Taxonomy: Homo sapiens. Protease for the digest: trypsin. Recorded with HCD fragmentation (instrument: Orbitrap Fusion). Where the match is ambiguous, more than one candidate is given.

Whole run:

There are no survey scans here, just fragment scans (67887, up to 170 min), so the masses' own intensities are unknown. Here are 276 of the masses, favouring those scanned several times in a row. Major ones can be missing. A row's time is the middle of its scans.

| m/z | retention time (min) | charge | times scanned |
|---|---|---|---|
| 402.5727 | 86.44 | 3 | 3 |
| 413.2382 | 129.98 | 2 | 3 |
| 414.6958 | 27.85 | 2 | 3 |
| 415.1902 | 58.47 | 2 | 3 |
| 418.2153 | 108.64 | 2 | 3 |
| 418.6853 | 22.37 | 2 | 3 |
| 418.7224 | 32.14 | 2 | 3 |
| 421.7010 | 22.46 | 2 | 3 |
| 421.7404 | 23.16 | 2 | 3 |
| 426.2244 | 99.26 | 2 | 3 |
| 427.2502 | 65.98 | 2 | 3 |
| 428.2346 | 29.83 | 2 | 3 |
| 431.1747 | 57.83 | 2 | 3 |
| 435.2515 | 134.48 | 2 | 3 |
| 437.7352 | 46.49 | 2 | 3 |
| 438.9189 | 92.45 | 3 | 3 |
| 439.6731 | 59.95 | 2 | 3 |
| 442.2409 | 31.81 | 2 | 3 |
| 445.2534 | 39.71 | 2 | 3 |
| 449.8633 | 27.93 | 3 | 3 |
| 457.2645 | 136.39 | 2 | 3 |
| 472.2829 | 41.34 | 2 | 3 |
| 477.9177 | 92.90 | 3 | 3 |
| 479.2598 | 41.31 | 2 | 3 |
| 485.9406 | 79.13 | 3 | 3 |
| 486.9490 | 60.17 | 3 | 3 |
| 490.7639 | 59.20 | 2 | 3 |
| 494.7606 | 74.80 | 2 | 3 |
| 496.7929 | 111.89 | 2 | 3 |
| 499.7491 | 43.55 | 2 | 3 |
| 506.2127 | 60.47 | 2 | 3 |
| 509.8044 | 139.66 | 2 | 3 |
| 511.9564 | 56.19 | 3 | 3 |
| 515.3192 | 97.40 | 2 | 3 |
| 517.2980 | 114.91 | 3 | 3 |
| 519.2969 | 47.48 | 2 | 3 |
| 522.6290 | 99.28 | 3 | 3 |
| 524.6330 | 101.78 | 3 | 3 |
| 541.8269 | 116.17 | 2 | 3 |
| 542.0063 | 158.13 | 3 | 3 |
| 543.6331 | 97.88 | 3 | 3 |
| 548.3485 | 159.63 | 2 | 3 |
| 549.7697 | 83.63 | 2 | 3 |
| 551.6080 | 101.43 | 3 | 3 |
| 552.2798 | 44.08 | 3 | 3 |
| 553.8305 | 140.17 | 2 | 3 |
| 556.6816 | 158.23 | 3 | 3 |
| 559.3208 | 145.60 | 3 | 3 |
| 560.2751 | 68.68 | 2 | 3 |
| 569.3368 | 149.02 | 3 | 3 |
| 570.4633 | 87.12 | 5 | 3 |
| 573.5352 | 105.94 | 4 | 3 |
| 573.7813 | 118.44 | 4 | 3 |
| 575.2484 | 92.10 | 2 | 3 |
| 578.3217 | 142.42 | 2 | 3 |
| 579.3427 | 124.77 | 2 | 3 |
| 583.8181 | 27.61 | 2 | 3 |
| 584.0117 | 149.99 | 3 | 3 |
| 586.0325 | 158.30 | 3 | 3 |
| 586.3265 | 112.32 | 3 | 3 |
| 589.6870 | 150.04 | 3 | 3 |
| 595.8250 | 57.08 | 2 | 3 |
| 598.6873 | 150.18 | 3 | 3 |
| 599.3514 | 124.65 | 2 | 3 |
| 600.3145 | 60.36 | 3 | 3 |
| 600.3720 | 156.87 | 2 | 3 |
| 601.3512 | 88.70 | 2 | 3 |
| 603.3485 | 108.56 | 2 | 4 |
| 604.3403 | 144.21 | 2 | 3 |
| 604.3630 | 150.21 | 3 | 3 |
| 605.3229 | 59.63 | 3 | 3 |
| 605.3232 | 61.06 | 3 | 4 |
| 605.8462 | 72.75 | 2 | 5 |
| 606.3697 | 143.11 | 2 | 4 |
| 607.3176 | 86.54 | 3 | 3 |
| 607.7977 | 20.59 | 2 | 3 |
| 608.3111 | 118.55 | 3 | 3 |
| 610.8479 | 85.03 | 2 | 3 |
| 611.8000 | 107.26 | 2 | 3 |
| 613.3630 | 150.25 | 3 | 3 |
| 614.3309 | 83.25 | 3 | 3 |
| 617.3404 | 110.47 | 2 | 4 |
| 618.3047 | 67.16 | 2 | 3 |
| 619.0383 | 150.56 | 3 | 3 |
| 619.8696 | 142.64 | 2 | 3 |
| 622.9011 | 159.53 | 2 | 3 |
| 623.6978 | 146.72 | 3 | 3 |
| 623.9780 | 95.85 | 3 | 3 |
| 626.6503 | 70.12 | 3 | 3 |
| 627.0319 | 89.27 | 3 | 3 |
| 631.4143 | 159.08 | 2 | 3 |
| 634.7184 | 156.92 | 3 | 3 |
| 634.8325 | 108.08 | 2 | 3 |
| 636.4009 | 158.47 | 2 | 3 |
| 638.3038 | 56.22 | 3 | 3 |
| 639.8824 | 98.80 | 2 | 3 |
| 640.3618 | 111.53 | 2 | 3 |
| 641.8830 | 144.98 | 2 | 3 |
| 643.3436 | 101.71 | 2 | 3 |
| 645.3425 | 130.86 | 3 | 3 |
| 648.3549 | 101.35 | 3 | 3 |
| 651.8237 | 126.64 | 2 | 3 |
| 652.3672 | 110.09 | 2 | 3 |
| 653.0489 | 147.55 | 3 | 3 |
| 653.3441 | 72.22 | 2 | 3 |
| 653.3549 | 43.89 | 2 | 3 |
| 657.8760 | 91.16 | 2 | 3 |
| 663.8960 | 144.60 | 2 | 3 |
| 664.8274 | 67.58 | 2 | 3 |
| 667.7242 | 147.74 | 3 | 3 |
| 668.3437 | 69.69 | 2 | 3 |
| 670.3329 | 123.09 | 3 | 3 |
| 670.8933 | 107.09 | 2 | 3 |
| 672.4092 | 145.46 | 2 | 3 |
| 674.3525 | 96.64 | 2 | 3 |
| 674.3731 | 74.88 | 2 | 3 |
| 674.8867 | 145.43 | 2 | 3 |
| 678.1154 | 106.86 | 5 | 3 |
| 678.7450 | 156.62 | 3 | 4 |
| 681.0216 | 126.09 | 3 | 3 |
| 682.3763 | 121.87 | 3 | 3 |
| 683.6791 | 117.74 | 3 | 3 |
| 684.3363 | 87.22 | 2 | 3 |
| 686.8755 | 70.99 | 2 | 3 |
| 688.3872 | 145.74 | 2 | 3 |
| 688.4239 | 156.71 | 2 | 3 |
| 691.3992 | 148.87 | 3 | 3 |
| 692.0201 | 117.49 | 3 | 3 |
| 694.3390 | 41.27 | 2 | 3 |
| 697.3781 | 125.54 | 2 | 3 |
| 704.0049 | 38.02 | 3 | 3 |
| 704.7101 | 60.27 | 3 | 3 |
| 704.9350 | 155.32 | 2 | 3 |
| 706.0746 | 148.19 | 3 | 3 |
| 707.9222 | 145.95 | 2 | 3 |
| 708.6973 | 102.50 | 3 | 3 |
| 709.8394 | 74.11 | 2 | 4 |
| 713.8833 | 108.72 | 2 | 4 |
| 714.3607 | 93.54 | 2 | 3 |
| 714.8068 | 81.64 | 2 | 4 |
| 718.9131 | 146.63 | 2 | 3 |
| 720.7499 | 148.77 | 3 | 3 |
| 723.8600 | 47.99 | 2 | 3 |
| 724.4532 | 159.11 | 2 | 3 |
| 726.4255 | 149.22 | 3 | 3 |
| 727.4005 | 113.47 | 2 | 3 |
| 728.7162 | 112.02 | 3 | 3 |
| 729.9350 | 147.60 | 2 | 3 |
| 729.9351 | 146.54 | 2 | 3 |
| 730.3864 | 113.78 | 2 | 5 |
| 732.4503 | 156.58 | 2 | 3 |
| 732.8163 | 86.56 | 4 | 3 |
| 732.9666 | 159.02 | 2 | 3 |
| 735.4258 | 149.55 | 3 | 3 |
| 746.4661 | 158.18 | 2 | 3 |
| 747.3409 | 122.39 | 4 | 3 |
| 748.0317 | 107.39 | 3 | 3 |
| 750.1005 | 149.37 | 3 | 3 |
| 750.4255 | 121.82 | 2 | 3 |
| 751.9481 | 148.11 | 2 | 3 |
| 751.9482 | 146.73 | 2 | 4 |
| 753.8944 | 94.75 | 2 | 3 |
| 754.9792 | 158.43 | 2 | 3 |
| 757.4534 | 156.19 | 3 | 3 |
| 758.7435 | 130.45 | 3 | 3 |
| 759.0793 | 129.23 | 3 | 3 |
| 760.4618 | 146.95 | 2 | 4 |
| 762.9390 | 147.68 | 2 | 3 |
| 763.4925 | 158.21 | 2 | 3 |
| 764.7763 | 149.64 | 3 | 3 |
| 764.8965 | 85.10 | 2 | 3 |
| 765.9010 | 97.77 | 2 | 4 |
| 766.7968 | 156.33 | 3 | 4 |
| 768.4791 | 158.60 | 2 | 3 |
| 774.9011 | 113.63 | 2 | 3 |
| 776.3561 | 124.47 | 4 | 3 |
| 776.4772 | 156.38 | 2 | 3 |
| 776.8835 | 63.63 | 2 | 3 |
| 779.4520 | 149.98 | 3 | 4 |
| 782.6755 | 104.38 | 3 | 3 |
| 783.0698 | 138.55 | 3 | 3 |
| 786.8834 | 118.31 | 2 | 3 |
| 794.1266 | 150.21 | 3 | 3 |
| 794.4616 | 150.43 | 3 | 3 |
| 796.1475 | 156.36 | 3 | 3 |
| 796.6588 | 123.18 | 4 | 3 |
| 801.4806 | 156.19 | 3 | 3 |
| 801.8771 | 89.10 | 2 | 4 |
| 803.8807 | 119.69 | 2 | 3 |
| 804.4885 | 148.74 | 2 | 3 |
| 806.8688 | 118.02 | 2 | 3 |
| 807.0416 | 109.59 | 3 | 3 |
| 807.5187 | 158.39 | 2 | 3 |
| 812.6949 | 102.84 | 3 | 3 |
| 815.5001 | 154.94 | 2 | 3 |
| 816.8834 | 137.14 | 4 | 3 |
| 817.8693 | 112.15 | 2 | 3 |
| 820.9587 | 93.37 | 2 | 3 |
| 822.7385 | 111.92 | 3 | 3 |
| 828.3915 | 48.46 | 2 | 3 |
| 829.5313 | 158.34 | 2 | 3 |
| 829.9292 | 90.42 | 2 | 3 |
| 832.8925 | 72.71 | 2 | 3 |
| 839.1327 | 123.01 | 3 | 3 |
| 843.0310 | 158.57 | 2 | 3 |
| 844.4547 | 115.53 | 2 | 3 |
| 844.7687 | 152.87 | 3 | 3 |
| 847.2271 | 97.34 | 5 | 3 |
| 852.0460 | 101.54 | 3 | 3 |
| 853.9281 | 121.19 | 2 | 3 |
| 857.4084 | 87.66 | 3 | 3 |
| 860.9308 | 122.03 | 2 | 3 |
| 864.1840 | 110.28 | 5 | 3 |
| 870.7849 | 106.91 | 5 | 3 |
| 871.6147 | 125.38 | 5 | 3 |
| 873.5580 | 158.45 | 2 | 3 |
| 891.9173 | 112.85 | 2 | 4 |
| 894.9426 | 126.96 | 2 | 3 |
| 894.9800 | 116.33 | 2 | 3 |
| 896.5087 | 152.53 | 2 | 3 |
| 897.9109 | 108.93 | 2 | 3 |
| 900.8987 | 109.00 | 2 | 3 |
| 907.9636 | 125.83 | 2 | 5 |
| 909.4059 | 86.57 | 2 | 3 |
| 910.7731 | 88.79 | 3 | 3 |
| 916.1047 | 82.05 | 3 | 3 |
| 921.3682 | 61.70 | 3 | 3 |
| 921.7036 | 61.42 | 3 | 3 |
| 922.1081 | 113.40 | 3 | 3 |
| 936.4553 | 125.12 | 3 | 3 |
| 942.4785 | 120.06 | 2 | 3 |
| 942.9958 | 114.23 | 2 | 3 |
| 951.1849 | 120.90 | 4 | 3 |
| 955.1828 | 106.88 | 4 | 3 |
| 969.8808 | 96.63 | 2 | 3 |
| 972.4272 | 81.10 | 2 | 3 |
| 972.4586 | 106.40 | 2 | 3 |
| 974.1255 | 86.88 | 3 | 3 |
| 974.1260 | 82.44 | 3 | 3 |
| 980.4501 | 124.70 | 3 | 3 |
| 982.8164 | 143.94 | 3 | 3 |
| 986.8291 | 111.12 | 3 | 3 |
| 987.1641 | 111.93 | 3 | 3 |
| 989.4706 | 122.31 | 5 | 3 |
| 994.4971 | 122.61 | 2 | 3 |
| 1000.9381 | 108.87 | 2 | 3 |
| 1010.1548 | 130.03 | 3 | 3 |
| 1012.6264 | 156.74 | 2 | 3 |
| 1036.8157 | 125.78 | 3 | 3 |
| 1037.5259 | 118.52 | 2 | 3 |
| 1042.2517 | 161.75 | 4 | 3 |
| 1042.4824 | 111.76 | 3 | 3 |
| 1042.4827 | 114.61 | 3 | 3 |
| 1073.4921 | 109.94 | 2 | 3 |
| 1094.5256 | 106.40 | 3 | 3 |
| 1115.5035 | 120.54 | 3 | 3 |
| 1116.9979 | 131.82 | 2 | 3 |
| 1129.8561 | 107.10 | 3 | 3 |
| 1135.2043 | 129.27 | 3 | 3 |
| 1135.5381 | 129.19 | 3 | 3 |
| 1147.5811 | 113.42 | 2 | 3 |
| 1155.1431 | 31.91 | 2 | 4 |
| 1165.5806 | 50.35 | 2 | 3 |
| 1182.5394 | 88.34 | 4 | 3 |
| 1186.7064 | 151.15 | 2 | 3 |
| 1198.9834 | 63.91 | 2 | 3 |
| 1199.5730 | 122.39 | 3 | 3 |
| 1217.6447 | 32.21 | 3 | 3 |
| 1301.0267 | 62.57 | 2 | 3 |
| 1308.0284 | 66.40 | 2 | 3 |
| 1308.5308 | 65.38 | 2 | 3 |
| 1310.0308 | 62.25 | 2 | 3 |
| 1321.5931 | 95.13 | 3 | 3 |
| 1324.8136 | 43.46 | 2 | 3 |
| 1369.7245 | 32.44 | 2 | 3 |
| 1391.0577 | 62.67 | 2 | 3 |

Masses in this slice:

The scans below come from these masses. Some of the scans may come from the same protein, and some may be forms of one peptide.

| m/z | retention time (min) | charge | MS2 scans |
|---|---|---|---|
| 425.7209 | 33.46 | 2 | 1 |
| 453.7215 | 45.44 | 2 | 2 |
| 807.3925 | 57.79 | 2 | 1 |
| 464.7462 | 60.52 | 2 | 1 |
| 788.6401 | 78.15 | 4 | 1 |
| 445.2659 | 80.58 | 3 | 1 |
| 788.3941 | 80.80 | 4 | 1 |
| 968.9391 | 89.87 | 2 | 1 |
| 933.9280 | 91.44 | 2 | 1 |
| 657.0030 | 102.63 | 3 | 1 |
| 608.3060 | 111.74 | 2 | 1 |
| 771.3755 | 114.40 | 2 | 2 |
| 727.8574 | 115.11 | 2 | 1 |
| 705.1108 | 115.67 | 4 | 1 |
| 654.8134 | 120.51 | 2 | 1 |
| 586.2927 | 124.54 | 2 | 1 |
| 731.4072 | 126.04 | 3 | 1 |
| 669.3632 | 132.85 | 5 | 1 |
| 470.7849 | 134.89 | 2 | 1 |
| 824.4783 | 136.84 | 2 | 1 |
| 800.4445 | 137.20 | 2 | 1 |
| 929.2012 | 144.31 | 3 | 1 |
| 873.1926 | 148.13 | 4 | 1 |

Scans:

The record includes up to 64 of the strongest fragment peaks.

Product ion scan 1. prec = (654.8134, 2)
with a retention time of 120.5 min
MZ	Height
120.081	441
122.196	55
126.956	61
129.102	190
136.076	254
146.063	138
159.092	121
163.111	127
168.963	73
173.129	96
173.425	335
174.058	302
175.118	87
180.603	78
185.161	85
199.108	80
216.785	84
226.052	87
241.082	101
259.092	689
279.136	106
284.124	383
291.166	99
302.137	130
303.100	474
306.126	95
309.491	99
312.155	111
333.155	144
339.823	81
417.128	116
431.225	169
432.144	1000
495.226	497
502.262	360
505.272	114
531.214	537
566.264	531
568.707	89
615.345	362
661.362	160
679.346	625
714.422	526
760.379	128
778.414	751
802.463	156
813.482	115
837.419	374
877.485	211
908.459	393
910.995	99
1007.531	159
Fragment matches:
291.17,y3 +SGK
495.23,y5 +GM(+15.99)
566.26,y6 +A
679.35,y7 +I
778.41,y8 +V
877.49,y9 +V
174.06,b1 +(+42.01)-M
303.10,b2 +E
432.14,b3 +E
531.21,b4 +V
129.10,y1-18
431.23,y5-64
502.26,y6-64
615.35,y7-64
813.48,y9-64
146.06,a1
241.08,int(EE-18)
259.09,int(EE)
Best match: (+42.01)-MEEVVIAGM(+15.99)SGK
Posterior probability: 0.99
From: Fatty acid synthase (FASN, P49327)

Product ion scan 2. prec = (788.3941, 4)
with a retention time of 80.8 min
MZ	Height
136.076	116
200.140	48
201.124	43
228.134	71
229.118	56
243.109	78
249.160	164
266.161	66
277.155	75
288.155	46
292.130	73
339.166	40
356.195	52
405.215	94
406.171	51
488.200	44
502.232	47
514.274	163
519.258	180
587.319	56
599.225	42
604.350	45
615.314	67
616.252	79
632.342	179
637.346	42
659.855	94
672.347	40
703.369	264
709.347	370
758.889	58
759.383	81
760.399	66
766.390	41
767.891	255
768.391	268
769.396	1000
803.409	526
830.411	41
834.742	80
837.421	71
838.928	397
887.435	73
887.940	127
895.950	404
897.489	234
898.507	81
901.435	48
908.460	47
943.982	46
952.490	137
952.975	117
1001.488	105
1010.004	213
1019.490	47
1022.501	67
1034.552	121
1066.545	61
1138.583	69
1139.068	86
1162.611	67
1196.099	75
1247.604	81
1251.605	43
Fragment matches:
514.27,y5
672.35,y7 +SA
769.40,y8 +P
897.49,y9 +K
1034.55,y10 +H
1162.61,y11 +Q
659.86,y13(2+) +GV
703.37,y14(2+) +S
767.89,y15(2+) +E
803.41,y16(2+) +A
838.93,y17(2+) +A
895.95,y18(2+) +N
952.49,y19(2+) +L
1010.00,y20(2+) +D
1066.55,y21(2+) +L
1138.58,y23(2+) +GS
759.38,y23(3+)
1196.10,y24(2+) +D
277.16,b2 +IY
405.22,b3 +Q
519.26,b4 +N
632.34,b5 +I
760.40,b6 +Q
1019.49,b9 +DGS
1247.60,b11 +LD
758.89,y15-18(2+)
830.41,y17-17(2+)
887.44,y18-17(2+)
943.98,y19-17(2+)
1251.61,y25-17(2+)
502.23,b4-17
615.31,b5-17
249.16,a2
604.35,a5
200.14,int(NI-28)
201.12,int(SL)
228.13,int(NI)
229.12,int(LD)
243.11,int(QN)
266.16,int(HK)
292.13,int(YQ)
356.20,int(QNI)
406.17,int(YQN)
136.08,imm(Y)
768.39,y15(2+)+i
887.94,y18-17(2+)+i
Best match: IYQNIQDGSLDLNAAESGVQHKPSAPQGGR
Posterior probability: 0.99
From: Ras-related protein Rab-14 (RAB14, P61106)

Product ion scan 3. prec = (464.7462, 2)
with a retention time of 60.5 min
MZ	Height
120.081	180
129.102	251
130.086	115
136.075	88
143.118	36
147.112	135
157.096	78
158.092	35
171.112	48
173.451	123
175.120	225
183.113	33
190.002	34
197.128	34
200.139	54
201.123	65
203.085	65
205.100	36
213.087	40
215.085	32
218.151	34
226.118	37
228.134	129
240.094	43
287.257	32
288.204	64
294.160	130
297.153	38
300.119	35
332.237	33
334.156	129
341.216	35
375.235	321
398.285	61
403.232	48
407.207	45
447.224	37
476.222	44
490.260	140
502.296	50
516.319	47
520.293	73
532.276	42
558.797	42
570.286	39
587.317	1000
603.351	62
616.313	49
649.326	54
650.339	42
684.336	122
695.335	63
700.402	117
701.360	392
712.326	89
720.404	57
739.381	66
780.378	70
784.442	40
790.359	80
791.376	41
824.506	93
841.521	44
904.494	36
Fragment matches:
175.12,y1 +R
288.20,y2 +L
375.24,y3 +S
490.26,y4 +D
587.32,y5 +P
294.16,y5(2+)
701.36,y6 +N
228.13,b3 +GGI
158.09,y1-17
570.29,y5-17
684.34,y6-17
200.14,a3
143.12,int(GI-28)
171.11,int(GI)
183.11,int(SL-18)
201.12,int(SL)
213.09,int(PD)
300.12,int(PDS)
Best match: GGINPDSLR
Posterior probability: 0.99
From: Fatty acid synthase (FASN, P49327)

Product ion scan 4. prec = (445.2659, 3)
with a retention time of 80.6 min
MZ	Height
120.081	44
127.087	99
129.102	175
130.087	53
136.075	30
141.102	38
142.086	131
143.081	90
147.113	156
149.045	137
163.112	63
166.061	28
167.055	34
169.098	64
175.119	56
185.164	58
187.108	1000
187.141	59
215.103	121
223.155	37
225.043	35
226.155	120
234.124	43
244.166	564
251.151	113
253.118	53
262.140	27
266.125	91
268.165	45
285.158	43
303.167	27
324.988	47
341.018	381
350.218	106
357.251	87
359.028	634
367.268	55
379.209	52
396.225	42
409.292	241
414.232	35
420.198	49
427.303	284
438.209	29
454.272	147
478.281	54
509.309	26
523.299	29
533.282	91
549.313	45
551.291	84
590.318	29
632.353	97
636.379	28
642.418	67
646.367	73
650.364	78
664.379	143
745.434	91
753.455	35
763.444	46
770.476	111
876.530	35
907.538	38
Fragment matches:
147.11,y1 +K
244.17,y2 +P
357.25,y3 +L
642.42,y6 +ATI
770.48,y7 +Q
907.54,y8 +H
454.27,y8(2+)
215.10,b2 +DV
129.10,y1-18
130.09,y1-17
226.16,y2-18
753.46,y7-17
187.11,a2
350.22,int(VLH)
379.21,int(LHQ)
414.23,int(QATI)
438.21,int(HQAT)
478.28,int(VLHQ)
Best match: DVVLHQATILPK
Posterior probability: 0.99
From: Fatty acid synthase (FASN, P49327)

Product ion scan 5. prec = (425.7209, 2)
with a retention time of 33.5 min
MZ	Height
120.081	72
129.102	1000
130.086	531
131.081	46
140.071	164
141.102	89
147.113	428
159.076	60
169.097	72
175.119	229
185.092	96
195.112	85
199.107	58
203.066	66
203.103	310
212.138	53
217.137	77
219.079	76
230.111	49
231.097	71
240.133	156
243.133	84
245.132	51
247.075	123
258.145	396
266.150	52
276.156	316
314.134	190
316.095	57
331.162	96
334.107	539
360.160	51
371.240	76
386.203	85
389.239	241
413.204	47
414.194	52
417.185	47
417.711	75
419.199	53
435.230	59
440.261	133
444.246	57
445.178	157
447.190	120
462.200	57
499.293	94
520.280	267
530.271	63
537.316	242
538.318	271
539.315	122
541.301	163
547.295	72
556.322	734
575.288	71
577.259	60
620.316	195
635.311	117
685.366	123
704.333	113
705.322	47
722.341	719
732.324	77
Fragment matches:
147.11,y1 +K
276.16,y2 +E
389.24,y3 +L
520.28,y4 +M
635.31,y5 +D
722.34,y6 +S
331.16,b3 +KSD
462.20,b4 +M
575.29,b5 +L
704.33,b6 +E
129.10,y1-18
130.09,y1-17
258.15,y2-18
705.32,y6-17
199.11,b2-17
314.13,b3-17
445.18,b4-17
547.30,a5
316.10,int(SDM-18)
334.11,int(SDM)
360.16,int(DML)
447.19,int(SDML)
Best match: KSDMLEK
Posterior probability: 0.99
From: Serine/threonine-protein kinase 38-like (STK38L, Q9Y2H1)

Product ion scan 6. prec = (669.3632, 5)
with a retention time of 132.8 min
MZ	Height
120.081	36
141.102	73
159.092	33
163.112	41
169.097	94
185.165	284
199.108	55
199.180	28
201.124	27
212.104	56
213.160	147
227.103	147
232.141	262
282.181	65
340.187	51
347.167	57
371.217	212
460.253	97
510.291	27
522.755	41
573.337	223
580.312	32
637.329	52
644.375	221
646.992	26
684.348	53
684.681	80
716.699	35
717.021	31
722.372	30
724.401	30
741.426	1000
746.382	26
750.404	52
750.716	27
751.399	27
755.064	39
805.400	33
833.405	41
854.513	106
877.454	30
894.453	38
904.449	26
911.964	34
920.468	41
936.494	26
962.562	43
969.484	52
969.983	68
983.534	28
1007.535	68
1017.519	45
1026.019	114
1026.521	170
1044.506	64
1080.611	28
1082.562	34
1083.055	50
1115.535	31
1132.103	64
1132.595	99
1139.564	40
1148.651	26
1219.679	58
Fragment matches:
232.14,y2 +GR
347.17,y3 +D
460.25,y4 +L
573.34,y5 +L
644.38,y6 +A
741.43,y7 +P
371.22,y7(2+)
854.51,y8 +I
1080.61,y10 +PE
213.16,b2 +VL
962.56,b9
1148.65,b10 +W
1219.68,b11 +A
1132.10,b20(2+)
755.06,b20(3+)
724.40,y7-17
185.17,a2
141.10,int(AP-28)
169.10,int(AP)
199.11,int(PE-28)
201.12,int(LS)
212.10,int(PN)
227.10,int(PE)
282.18,int(IPA)
340.19,int(PEI)
510.29,int(PALLD)
120.08,imm(F)
159.09,imm(W)
1132.60,b20(2+)+i
Best match: VLLSLEHGLWAPNLHFHSPNPEIPALLDGR
Posterior probability: 0.90
From: Fatty acid synthase (FASN, P49327)

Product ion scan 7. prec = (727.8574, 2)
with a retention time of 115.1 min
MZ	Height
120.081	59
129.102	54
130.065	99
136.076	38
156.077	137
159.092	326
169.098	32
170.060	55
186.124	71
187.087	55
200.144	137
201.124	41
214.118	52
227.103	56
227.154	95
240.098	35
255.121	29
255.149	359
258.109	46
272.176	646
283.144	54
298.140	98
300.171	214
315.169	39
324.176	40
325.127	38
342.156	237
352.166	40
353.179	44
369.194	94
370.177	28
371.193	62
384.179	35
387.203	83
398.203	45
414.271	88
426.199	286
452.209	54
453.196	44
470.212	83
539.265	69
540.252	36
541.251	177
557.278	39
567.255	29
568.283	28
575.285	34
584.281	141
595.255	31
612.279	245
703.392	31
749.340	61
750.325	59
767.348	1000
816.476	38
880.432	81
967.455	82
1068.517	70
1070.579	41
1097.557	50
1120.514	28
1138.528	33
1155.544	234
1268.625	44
Fragment matches:
156.08,y1 +H
342.16,y2 +W
470.21,y3 +Q
541.25,y4 +A
767.35,y6 +PE
384.18,y6(2+)
880.43,y7 +I
967.46,y8 +S
1068.52,y9 +T
1155.54,y10 +S
1268.63,y11 +L
300.17,b2 +WL
387.20,b3 +S
575.29,b5 +TS
749.34,y6-18
750.33,y6-17
1138.53,y10-17
369.19,b3-18
557.28,b5-18
272.18,a2
201.12,int(LS)
227.10,int(PE)
298.14,int(PEA)
426.20,int(PEAQ)
612.28,int(PEAQW)
159.09,imm(W)
Best match: WLSTSIPEAQWH
Posterior probability: 0.99
From: Fatty acid synthase (FASN, P49327)

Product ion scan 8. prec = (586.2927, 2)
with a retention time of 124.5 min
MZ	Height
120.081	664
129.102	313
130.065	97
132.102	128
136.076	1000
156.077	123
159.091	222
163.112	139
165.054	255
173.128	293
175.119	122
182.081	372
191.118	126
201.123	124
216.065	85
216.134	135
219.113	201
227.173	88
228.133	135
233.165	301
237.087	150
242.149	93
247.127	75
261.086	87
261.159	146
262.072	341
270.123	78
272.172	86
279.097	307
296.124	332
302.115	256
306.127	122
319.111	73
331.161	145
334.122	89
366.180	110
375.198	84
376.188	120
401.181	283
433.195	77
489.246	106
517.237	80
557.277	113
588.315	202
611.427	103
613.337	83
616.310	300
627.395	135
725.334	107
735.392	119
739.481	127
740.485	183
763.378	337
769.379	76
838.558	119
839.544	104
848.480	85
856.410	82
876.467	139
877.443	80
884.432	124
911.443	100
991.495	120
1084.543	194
Fragment matches:
182.08,y1 +Y
296.12,y2 +N
1084.54,y8
216.13,b2 +SK
331.16,b3 +D
517.24,b4 +W
616.31,b5 +V
763.38,b6 +F
876.47,b7 +L
279.10,y2-17
489.25,a4
588.32,a5
401.18,int(DWV)
120.08,imm(F)
136.08,imm(Y)
159.09,imm(W)
Best match: SKDWVFLNY
Posterior probability: 0.99
From: Serine/threonine-protein kinase 38-like (STK38L, Q9Y2H1)

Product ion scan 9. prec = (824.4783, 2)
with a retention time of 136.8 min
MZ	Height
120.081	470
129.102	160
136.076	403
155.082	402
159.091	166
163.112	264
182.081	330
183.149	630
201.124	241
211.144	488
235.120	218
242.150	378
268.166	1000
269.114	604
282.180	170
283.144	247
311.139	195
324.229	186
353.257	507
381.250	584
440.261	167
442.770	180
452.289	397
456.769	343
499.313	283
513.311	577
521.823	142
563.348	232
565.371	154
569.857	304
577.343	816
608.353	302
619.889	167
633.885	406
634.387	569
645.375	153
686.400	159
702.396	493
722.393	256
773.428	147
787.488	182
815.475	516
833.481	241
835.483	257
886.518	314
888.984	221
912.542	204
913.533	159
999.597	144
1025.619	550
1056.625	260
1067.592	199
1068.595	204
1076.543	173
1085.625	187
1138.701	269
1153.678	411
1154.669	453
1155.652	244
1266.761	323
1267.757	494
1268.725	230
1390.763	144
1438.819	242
Fragment matches:
182.08,y1 +Y
269.11,y2 +S
833.48,y7
1067.59,y9 +PH
211.14,b2 +IP
268.17,b3 +G
381.25,b4 +L
815.48,b8
912.54,b9 +P
456.77,b9(2+)
1025.62,b10 +L
513.31,b10(2+)
1138.70,b11 +L
569.86,b11(2+)
1266.76,b12 +Q
633.89,b12(2+)
183.15,a2
353.26,a4
787.49,a8
324.23,int(PLL)
452.29,int(PLLQ)
565.37,int(PLLQL)
686.40,int(PHPLLQ)
136.08,imm(Y)
634.39,b12(2+)+i
1068.60,y9+i
1267.76,b12+i
Best match: IPGLLSPHPLLQLSY
Posterior probability: 0.99
From: Fatty acid synthase (FASN, P49327)

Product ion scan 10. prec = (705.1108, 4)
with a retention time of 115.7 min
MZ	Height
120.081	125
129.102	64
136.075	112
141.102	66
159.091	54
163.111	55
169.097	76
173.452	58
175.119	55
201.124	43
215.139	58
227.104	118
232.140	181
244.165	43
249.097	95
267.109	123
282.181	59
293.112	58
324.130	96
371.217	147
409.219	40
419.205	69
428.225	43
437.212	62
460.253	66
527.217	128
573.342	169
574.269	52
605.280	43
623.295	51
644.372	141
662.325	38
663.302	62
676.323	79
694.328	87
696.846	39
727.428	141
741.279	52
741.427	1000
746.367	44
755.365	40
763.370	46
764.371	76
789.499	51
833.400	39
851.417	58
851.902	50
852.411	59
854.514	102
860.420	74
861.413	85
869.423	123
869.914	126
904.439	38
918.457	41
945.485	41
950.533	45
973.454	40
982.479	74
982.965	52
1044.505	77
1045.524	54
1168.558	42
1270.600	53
Compared with scan 6, this peptide measures about 525.37 Da lighter. The peaks in common include that scan's y2, y4, y5, y6, y7, y7(2+) and y8. Moved by the same mass, divided by the ion's charge: that scan's b10 to 623.30 (b5 here), b11 to 694.33 (b6 here), b20(2+) to 869.42 (b15(2+) here).
Fragment matches:
175.12,y1 +R
232.14,y2 +G
460.25,y4 +LD
573.34,y5 +L
644.37,y6 +A
741.43,y7 +P
371.22,y7(2+)
854.51,y8 +I
267.11,b2 +EH
324.13,b3 +G
437.21,b4 +L
623.30,b5 +W
694.33,b6 +A
869.42,b15(2+)
982.48,b17(2+) +PE
249.10,b2-18
419.21,b4-18
605.28,b5-18
676.32,b6-18
755.37,b13-17(2+)
860.42,b15-18(2+)
973.45,b17-18(2+)
409.22,a4
141.10,int(AP-28)
169.10,int(AP)
227.10,int(PE)
282.18,int(IPA)
120.08,imm(F)
159.09,imm(W)
Best match: EHGLWAPNLHFHSPNPEIPALLDGR
Posterior probability: 0.99
From: Fatty acid synthase (FASN, P49327)

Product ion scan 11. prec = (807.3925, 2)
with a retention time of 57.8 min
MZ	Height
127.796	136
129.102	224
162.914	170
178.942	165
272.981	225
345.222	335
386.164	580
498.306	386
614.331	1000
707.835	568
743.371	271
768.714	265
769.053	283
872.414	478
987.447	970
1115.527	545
Fragment matches:
345.22,y3 +LGR
614.33,y6 +PGD
743.37,y7 +E
872.41,y8 +E
987.45,y9 +D
1115.53,y10 +K
386.16,b4
Best match: AAQDIKDEEPGDLGR
Posterior probability: 0.99
From: Death-inducer obliterator 1 (DIDO1, Q9BTC0)

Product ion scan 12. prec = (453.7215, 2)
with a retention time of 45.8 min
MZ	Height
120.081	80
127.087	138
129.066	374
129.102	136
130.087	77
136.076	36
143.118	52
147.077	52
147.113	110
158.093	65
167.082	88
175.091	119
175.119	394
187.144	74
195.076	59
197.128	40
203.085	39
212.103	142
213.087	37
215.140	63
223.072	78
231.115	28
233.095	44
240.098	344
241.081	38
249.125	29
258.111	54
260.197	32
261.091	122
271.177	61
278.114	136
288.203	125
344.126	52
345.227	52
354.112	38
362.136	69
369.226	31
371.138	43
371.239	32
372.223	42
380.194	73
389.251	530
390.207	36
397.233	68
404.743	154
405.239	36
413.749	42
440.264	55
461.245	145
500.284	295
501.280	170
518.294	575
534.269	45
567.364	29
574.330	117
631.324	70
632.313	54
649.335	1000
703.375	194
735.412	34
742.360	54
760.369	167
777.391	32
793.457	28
Fragment matches:
175.12,y1 +R
288.20,y2 +I
389.25,y3 +T
518.29,y4 +E
649.34,y5 +M
777.39,y6 +Q
258.11,b2 +EQ
158.09,y1-17
271.18,y2-17
371.24,y3-18
372.22,y3-17
500.28,y4-18
631.32,y5-18
632.31,y5-17
760.37,y6-17
380.19,y6-18(2+)
240.10,b2-18
241.08,b2-17
371.14,b3-18
187.14,int(TI-28)
197.13,int(TI-18)
215.14,int(TI)
233.10,int(ME-28)
261.09,int(ME)
344.13,int(MET-18)
362.14,int(MET)
Best match: EQMETIR
Posterior probability: 0.99
From: Probable ATP-dependent RNA helicase DDX41 (DDX41, Q9UJV9)

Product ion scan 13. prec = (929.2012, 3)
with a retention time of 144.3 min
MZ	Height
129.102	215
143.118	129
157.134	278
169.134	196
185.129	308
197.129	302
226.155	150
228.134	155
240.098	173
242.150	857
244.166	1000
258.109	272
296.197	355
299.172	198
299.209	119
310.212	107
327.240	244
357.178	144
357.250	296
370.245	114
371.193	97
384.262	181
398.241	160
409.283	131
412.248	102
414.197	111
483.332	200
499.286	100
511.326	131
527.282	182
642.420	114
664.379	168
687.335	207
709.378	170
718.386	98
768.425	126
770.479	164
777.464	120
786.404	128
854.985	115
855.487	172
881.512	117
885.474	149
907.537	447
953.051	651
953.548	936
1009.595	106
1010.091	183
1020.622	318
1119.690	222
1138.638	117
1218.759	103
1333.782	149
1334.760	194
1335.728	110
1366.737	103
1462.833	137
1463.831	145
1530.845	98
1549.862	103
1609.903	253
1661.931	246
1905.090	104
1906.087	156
Relative to scan 4, the neutral mass is about 1451.81 Da heavier. The peaks in common include scan 4's y2, y3, y6, y7 and y8.
Fragment matches:
244.17,y2 +PK
357.25,y3 +L
642.42,y6 +ATI
770.48,y7 +Q
907.54,y8 +H
1020.62,y9 +L
1119.69,y10 +V
1218.76,y11 +V
1333.78,y12 +D
1462.83,y13 +E
1609.90,y14 +F
854.99,y15(2+) +V
1905.09,y17 +PV
953.05,y17(2+)
1009.60,y18(2+) +L
185.13,b2 +AL
242.15,b3 +G
511.33,b6 +LGV
768.43,b8 +EQ
881.51,b9 +L
129.10,y1-18
226.16,y2-18
157.13,a2
483.33,a6
169.13,int(PV-28)
197.13,int(PV)
228.13,int(GLG)
240.10,int(EQ-18)
258.11,int(EQ)
296.20,int(PVV)
310.21,int(LPV)
357.18,int(VEQ)
371.19,int(EQL)
409.28,int(LPVV)
414.20,int(GVEQ)
687.34,int(PVVFED)
855.49,y15(2+)+i
953.55,y17(2+)+i
1010.09,y18(2+)+i
1463.83,y13+i
1906.09,y17+i
Best match: ALGLGVEQLPVVFEDVVLHQATILPK
Posterior probability: 0.99
From: Fatty acid synthase (FASN, P49327)

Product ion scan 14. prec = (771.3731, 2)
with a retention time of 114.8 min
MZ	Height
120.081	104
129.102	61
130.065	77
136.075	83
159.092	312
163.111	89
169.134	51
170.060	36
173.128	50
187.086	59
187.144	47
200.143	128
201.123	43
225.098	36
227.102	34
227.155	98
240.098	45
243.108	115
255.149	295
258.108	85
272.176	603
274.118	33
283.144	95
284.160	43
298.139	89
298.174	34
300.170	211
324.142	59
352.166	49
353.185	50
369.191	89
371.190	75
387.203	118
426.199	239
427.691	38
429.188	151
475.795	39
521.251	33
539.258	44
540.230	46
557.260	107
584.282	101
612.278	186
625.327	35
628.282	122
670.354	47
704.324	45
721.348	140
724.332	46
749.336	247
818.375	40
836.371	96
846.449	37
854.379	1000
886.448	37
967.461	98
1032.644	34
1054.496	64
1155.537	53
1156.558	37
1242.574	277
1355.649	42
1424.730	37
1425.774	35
Relative to scan 7, the neutral mass is about 87.03 Da heavier. The peaks in common include that scan's b2 and b3. Moved by the same mass, divided by the ion's charge: that scan's y1 to 243.11 (y2 here), y2 to 429.19 (y3 here), y4 to 628.28 (y5 here), y6 to 854.38 (y7 here), y6(2+) to 427.69 (y7(2+) here).
Fragment matches:
243.11,y2 +HS
429.19,y3 +W
628.28,y5 +AQ
854.38,y7 +PE
427.69,y7(2+)
967.46,y8 +I
1054.50,y9 +S
1155.54,y10 +T
1242.57,y11 +S
1355.65,y12 +L
300.17,b2 +WL
387.20,b3 +S
225.10,y2-18
836.37,y7-18
369.19,b3-18
670.35,b6-18
272.18,a2
173.13,int(LS-28)
201.12,int(LS)
227.10,int(PE)
298.14,int(PEA)
298.17,int(SIP)
324.14,int(WH)
426.20,int(PEAQ)
612.28,int(PEAQW)
749.34,int(PEAQWH)
159.09,imm(W)
Best match: WLSTSIPEAQWHS
Posterior probability: 0.99
From: Fatty acid synthase (FASN, P49327)

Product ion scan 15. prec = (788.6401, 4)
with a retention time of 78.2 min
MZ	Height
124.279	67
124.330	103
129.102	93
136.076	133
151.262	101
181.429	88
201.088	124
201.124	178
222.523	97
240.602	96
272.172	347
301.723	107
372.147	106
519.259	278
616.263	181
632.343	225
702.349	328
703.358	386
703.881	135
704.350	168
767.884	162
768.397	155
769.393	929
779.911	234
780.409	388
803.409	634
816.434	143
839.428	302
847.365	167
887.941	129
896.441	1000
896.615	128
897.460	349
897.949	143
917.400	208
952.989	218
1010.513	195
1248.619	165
Against scan 2, this peptide measures about 0.98 Da heavier. Recurring here: that scan's b4, b5, y8, y14(2+), y15(2+) and y16(2+). Moved by the same mass, divided by the ion's charge: that scan's y18(2+) to 896.44, y19(2+) to 952.99, y20(2+) to 1010.51.
Fragment matches:
769.39,y8
703.36,y14(2+)
767.88,y15(2+) +E
803.41,y16(2+) +A
896.44,y18(2+) +N(+0.98)A
952.99,y19(2+) +L
1010.51,y20(2+) +D
519.26,b4
632.34,b5 +I
887.94,y18-17(2+)
201.09,int(AE)
201.12,int(SL)
136.08,imm(Y)
Best match: IYQNIQDGSLDLN(+0.98)AAESGVQHKPSAPQGGR
Posterior probability: 0.80
Also possible: another sequence or form, 0.20
From: Ras-related protein Rab-14 (RAB14, P61106), if the peptide is right

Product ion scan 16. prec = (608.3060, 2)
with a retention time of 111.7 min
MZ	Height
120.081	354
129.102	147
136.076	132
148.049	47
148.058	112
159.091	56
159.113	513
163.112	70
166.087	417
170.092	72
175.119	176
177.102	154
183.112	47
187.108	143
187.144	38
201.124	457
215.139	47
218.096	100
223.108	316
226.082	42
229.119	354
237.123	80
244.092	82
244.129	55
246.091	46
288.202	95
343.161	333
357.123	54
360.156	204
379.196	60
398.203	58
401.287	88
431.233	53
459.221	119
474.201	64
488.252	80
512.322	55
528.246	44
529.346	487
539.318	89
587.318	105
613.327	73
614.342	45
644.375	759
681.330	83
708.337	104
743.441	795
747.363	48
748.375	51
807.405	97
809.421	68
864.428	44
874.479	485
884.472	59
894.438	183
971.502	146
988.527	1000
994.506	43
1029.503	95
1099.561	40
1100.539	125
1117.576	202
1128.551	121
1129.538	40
Fragment matches:
166.09,y1 +F
223.11,y2 +G
681.33,y6
809.42,y7 +K
1029.50,y9 +GY
187.11,b2 +SV
244.13,b3 +G
747.36,b7
894.44,b8 +F
488.25,b9-18(2+)
159.11,a2
360.16,int(PDF)
459.22,int(PDFV)
120.08,imm(F)
136.08,imm(Y)
Best match: SVGYKPDFVGF
Posterior probability: 0.99
From: Hypoxanthine-guanine phosphoribosyltransferase (HPRT1, P00492)

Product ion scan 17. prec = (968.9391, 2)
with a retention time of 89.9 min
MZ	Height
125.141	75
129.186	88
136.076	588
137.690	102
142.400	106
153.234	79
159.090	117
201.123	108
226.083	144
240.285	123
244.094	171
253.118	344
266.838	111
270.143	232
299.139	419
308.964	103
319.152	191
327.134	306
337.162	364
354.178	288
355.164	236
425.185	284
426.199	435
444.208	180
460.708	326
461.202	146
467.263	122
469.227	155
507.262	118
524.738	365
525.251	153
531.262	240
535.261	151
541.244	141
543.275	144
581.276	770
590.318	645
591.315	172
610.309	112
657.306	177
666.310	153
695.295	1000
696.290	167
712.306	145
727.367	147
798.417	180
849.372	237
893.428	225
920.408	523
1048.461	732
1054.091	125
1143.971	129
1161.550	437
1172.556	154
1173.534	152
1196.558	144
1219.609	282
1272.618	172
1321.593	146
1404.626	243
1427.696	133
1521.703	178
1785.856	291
Fragment matches:
253.12,y2 +YA
337.16,b3 +HAQ
535.26,b5 +PT
695.30,b6 +C(+57.02)
849.37,b8 +PG
425.19,b8(2+)
920.41,b9 +A
460.71,b9(2+)
1048.46,b10 +Q
524.74,b10(2+)
1161.55,b11 +L
581.28,b11(2+)
1321.59,b12 +C(+57.02)
1521.70,b14 +TV
319.15,b3-18
1404.63,b13-18
201.12,int(TV)
299.14,int(YY-28)
327.13,int(YY)
354.18,int(PGAQ)
467.26,int(PGAQL)
136.08,imm(Y)
Best match: HAQPTC(+57.02)PGAQLC(+57.02)TVYYA
Posterior probability: 0.99
From: Fatty acid synthase (FASN, P49327)

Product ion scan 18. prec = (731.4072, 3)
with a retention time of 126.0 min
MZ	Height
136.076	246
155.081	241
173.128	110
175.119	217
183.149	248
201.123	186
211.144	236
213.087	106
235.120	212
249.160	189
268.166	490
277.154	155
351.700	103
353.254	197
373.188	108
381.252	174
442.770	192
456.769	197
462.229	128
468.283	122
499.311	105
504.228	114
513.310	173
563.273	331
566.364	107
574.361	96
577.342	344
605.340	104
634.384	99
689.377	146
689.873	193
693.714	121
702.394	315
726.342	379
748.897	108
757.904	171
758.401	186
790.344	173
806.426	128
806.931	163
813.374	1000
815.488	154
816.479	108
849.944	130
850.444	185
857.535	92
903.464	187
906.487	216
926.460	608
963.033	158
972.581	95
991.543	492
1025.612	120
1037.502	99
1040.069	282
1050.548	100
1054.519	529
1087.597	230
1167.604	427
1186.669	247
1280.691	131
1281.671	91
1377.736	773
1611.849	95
Against scan 9, the neutral mass is about 544.26 Da heavier. Shared peaks include that scan's b2, b3, b4, b8, b9(2+), b10 and b10(2+). Moved by the same mass: scan 9's y1 to 726.34 (y6 here), y2 to 813.37 (y7 here), y7 to 1377.74 (y12 here), y9 to 1611.85 (y14 here).
Fragment matches:
175.12,y1 +R
462.23,y4 +ATD
563.27,y5 +T
726.34,y6 +Y
813.37,y7 +S
926.46,y8 +L
1054.52,y9 +Q
1167.60,y10 +L
1280.69,y11 +L
1377.74,y12 +P
689.38,y12(2+)
757.90,y13(2+) +H
1611.85,y14 +P
806.43,y14(2+)
849.94,y15(2+) +S
906.49,y16(2+) +L
963.03,y17(2+) +L
991.54,y18(2+) +G
1040.07,y19(2+) +P
693.71,y19(3+)
211.14,b2 +IP
268.17,b3 +G
381.25,b4 +L
815.49,b8
456.77,b9(2+) +P
1025.61,b10 +L
513.31,b10(2+)
373.19,y3-18
1037.50,y9-17
748.90,y13-18(2+)
183.15,a2
353.25,a4
155.08,int(PG)
173.13,int(LS-28)
201.12,int(LS)
235.12,int(PH)
468.28,int(PGLLS)
136.08,imm(Y)
689.87,y12(2+)+i
758.40,y13(2+)+i
806.93,y14(2+)+i
850.44,y15(2+)+i
Best match: IPGLLSPHPLLQLSYTATDR
Posterior probability: 0.99
From: Fatty acid synthase (FASN, P49327)

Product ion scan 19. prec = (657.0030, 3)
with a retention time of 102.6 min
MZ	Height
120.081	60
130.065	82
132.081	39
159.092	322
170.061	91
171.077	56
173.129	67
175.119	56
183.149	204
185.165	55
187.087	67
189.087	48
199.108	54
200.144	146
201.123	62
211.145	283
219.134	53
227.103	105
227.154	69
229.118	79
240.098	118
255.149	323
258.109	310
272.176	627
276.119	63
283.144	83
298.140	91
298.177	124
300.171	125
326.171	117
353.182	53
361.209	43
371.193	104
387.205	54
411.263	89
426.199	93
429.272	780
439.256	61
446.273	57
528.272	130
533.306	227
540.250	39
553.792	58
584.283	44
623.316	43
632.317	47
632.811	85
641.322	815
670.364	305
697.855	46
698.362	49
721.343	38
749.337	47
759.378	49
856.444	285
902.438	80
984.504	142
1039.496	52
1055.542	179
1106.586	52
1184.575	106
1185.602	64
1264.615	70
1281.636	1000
Relative to scan 14, this peptide measures about 427.26 Da heavier. Recurring here: scan 14's b2 and b3. Shifted by that mass, divided by the ion's charge: scan 14's y2 to 670.36 (y6 here), y3 to 856.44 (y7 here), y5 to 1055.54 (y9 here), y7 to 1281.64 (y11 here), y7(2+) to 641.32 (y11(2+) here).
Fragment matches:
175.12,y1 +R
446.27,y4 +SLA
533.31,y5 +S
670.36,y6 +H
856.44,y7 +W
984.50,y8 +Q
1055.54,y9 +A
528.27,y9(2+)
1184.58,y10 +E
1281.64,y11 +P
641.32,y11(2+)
300.17,b2 +WL
387.21,b3 +S
584.28,y10-17(2+)
1264.62,y11-17
632.32,y11-18(2+)
632.81,y11-17(2+)
272.18,a2
171.08,int(ST-18)
173.13,int(LS-28)
183.15,int(IP-28)
189.09,int(ST)
199.11,int(PE-28)
201.12,int(LS)
211.15,int(IP)
227.10,int(PE)
258.11,int(STS-18)
276.12,int(STS)
298.14,int(PEA)
298.18,int(SIP)
426.20,int(PEAQ)
749.34,int(PEAQWH)
159.09,imm(W)
Best match: WLSTSIPEAQWHSSLAR
Posterior probability: 0.99
From: Fatty acid synthase (FASN, P49327)

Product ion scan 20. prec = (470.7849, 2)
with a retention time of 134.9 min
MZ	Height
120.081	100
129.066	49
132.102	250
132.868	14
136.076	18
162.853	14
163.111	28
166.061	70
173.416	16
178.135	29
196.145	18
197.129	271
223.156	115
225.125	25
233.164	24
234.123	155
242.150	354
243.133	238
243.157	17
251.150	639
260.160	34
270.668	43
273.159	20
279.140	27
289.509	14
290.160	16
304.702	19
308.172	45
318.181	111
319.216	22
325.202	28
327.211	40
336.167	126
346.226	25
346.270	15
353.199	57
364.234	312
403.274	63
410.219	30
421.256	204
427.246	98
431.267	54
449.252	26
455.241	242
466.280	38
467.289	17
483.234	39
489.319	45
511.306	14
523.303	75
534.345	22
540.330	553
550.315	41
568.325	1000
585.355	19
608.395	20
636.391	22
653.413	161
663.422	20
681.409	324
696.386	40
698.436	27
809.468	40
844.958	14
Fragment matches:
132.10,y1 +I
260.16,y2 +Q
251.15,b2 +LH
364.23,b3 +L
421.26,b4 +G
568.33,b5 +F
681.41,b6 +I
809.47,b7 +Q
242.15,y2-18
243.13,y2-17
346.23,b3-18
550.32,b5-18
223.16,a2
540.33,a5
653.41,a6
308.17,int(HLG)
318.18,int(LGF)
431.27,int(LGFI)
455.24,int(HLGF)
120.08,imm(F)
Best match: LHLGFIQI
Posterior probability: 0.99
From: Putative RNA-binding protein Luc7-like 1 (LUC7L, Q9NQ29)

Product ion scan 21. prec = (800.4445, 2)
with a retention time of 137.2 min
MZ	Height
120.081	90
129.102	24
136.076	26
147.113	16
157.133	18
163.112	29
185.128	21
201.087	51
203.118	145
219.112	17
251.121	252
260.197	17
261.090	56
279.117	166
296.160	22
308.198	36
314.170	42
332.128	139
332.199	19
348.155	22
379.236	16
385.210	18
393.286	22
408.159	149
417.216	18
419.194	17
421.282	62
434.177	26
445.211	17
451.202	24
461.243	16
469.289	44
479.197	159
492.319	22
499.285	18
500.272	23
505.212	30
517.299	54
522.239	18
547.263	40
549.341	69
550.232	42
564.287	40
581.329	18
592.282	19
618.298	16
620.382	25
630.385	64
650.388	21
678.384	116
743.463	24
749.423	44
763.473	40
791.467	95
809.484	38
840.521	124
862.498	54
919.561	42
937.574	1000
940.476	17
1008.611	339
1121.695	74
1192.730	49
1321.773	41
Fragment matches:
147.11,y1 +K
260.20,y2 +L
517.30,y4 +QE
630.39,y5 +L
743.46,y6 +L
840.52,y7 +P
937.57,y8 +P
469.29,y8(2+)
1008.61,y9 +A
1121.70,y10 +I
1192.73,y11 +A
1321.77,y12 +E
279.12,b2 +FM
408.16,b3 +E
479.20,b4 +A
592.28,b5 +I
129.10,y1-18
499.29,y4-18
500.27,y4-17
919.56,y8-18
251.12,a2
451.20,a4
564.29,a5
157.13,int(AI-28)
185.13,int(AI)
201.09,int(EA)
261.09,int(ME)
296.16,int(EAI-18)
308.20,int(PPL)
314.17,int(EAI)
332.13,int(MEA)
379.24,int(IAPP)
385.21,int(EAIA)
421.28,int(PPLL)
445.21,int(MEAI)
549.34,int(PPLLQ)
581.33,int(PLLQE)
678.38,int(PPLLQE)
120.08,imm(F)
Best match: FMEAIAPPLLQELK
Posterior probability: 0.99
From: Fatty acid synthase (FASN, P49327)

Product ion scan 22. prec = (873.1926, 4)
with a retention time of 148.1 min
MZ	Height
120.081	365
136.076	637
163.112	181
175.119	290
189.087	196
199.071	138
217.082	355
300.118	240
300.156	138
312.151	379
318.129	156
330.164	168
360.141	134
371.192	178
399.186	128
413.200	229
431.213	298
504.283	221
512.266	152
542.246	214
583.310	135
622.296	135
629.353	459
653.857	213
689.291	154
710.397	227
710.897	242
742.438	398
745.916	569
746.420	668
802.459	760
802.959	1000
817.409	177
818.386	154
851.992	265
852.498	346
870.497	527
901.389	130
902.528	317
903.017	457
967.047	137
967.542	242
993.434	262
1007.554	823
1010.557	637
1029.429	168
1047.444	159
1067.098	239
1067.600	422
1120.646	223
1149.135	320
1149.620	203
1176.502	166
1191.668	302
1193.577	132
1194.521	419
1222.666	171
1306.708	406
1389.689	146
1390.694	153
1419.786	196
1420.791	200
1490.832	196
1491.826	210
Fragment matches:
175.12,y1 +R
629.35,y5
742.44,y6 +L
870.50,y7 +Q
1007.55,y8 +H
504.28,y8(2+)
1120.65,y9 +I
1191.67,y10 +A
1306.71,y11 +D
653.86,y11(2+)
1419.79,y12 +I
710.40,y12(2+)
1490.83,y13 +A
745.92,y13(2+)
802.46,y14(2+) +L
851.99,y15(2+) +V
902.53,y16(2+) +T
967.05,y17(2+) +E
1010.56,y18(2+) +S
1067.10,y19(2+) +I
217.08,b2 +DT
330.16,b3 +L
431.21,b4 +T
689.29,b6 +EE
1047.44,b9 +ETQ
1194.52,b10 +F
199.07,b2-18
413.20,b4-18
542.25,b5-18
901.39,b8-18
1029.43,b9-18
1176.50,b10-18
189.09,a2
300.12,int(SET-18)
300.16,int(AID)
318.13,int(SET)
360.14,int(TEE)
371.19,int(AIDA)
120.08,imm(F)
136.08,imm(Y)
710.90,y12(2+)+i
746.42,y13(2+)+i
802.96,y14(2+)+i
852.50,y15(2+)+i
967.54,y17(2+)+i
1067.60,y19(2+)+i
1420.79,y12+i
1491.83,y13+i
Best match: DTLTEEETQFYISETVLAIDAIHQLGFIHR
Posterior probability: 0.99
From: Serine/threonine-protein kinase 38-like (STK38L, Q9Y2H1)

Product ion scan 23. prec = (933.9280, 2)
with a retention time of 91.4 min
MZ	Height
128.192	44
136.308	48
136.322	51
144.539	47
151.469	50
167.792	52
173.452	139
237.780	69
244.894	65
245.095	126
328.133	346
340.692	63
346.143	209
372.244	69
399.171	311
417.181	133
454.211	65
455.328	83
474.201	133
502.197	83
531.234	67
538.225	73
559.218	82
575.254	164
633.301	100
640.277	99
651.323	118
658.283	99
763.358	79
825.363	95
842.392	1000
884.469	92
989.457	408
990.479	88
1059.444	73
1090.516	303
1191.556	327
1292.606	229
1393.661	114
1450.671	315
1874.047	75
Fragment matches:
842.39,y7
989.46,y8 +F
1090.52,y9 +T
1191.56,y10 +T
1292.61,y11 +T
1393.66,y12 +T
1450.67,y13 +G
245.10,b2 +(+42.01)-AM
346.14,b3 +T
417.18,b4 +A
474.20,b5 +G
575.25,b6 +T
825.36,y7-17
328.13,b3-18
399.17,b4-18
658.28,b7-18
Best match: (+42.01)-AMTAGTTTTFPMSNHTR
Posterior probability: 0.99
From: Serine/threonine-protein kinase 38-like (STK38L, Q9Y2H1)

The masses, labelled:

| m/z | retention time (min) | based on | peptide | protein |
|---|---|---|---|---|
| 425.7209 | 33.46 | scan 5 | KSDMLEK | STK38L |
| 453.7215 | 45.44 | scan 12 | EQMETIR | DDX41 |
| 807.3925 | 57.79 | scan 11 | AAQDIKDEEPGDLGR | DIDO1 |
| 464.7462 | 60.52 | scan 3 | GGINPDSLR | FASN |
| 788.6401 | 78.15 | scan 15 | IYQNIQDGSLDLN(+0.98)AAESGVQHKPSAPQGGR (uncertain) | RAB14, if the peptide is right |
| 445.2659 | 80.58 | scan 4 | DVVLHQATILPK | FASN |
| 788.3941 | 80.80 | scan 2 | IYQNIQDGSLDLNAAESGVQHKPSAPQGGR | RAB14 |
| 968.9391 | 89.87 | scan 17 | HAQPTC(+57.02)PGAQLC(+57.02)TVYYA | FASN |
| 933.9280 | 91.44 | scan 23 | (+42.01)-AMTAGTTTTFPMSNHTR | STK38L |
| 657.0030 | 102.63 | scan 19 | WLSTSIPEAQWHSSLAR | FASN |
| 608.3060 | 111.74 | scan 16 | SVGYKPDFVGF | HPRT1 |
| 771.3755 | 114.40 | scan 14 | WLSTSIPEAQWHS | FASN |
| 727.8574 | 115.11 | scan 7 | WLSTSIPEAQWH | FASN |
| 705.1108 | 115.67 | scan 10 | EHGLWAPNLHFHSPNPEIPALLDGR | FASN |
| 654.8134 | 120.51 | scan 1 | (+42.01)-MEEVVIAGM(+15.99)SGK | FASN |
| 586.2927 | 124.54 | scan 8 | SKDWVFLNY | STK38L |
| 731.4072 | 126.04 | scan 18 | IPGLLSPHPLLQLSYTATDR | FASN |
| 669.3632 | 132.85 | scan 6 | VLLSLEHGLWAPNLHFHSPNPEIPALLDGR | FASN |
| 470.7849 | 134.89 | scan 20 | LHLGFIQI | LUC7L |
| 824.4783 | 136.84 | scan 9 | IPGLLSPHPLLQLSY | FASN |
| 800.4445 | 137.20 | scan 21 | FMEAIAPPLLQELK | FASN |
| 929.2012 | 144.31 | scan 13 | ALGLGVEQLPVVFEDVVLHQATILPK | FASN |
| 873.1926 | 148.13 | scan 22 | DTLTEEETQFYISETVLAIDAIHQLGFIHR | STK38L |

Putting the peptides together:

- Scans 1, 3, 4, 6, 7, 9, 10, 13, 14, 17, 18, 19 and 21: 13 peptides of Fatty acid synthase (FASN, P49327). These scans cover residues 1-12, 93-101, 344-373, 686-699, 712-728, 902-927, 1256-1275 and 1553-1569 of its 2511 residues.
- Scans 5, 8, 22 and 23: 4 peptides of Serine/threonine-protein kinase 38-like (STK38L, Q9Y2H1). These scans cover residues 2-18, 123-129, 183-212 and 433-441 of its 464 residues.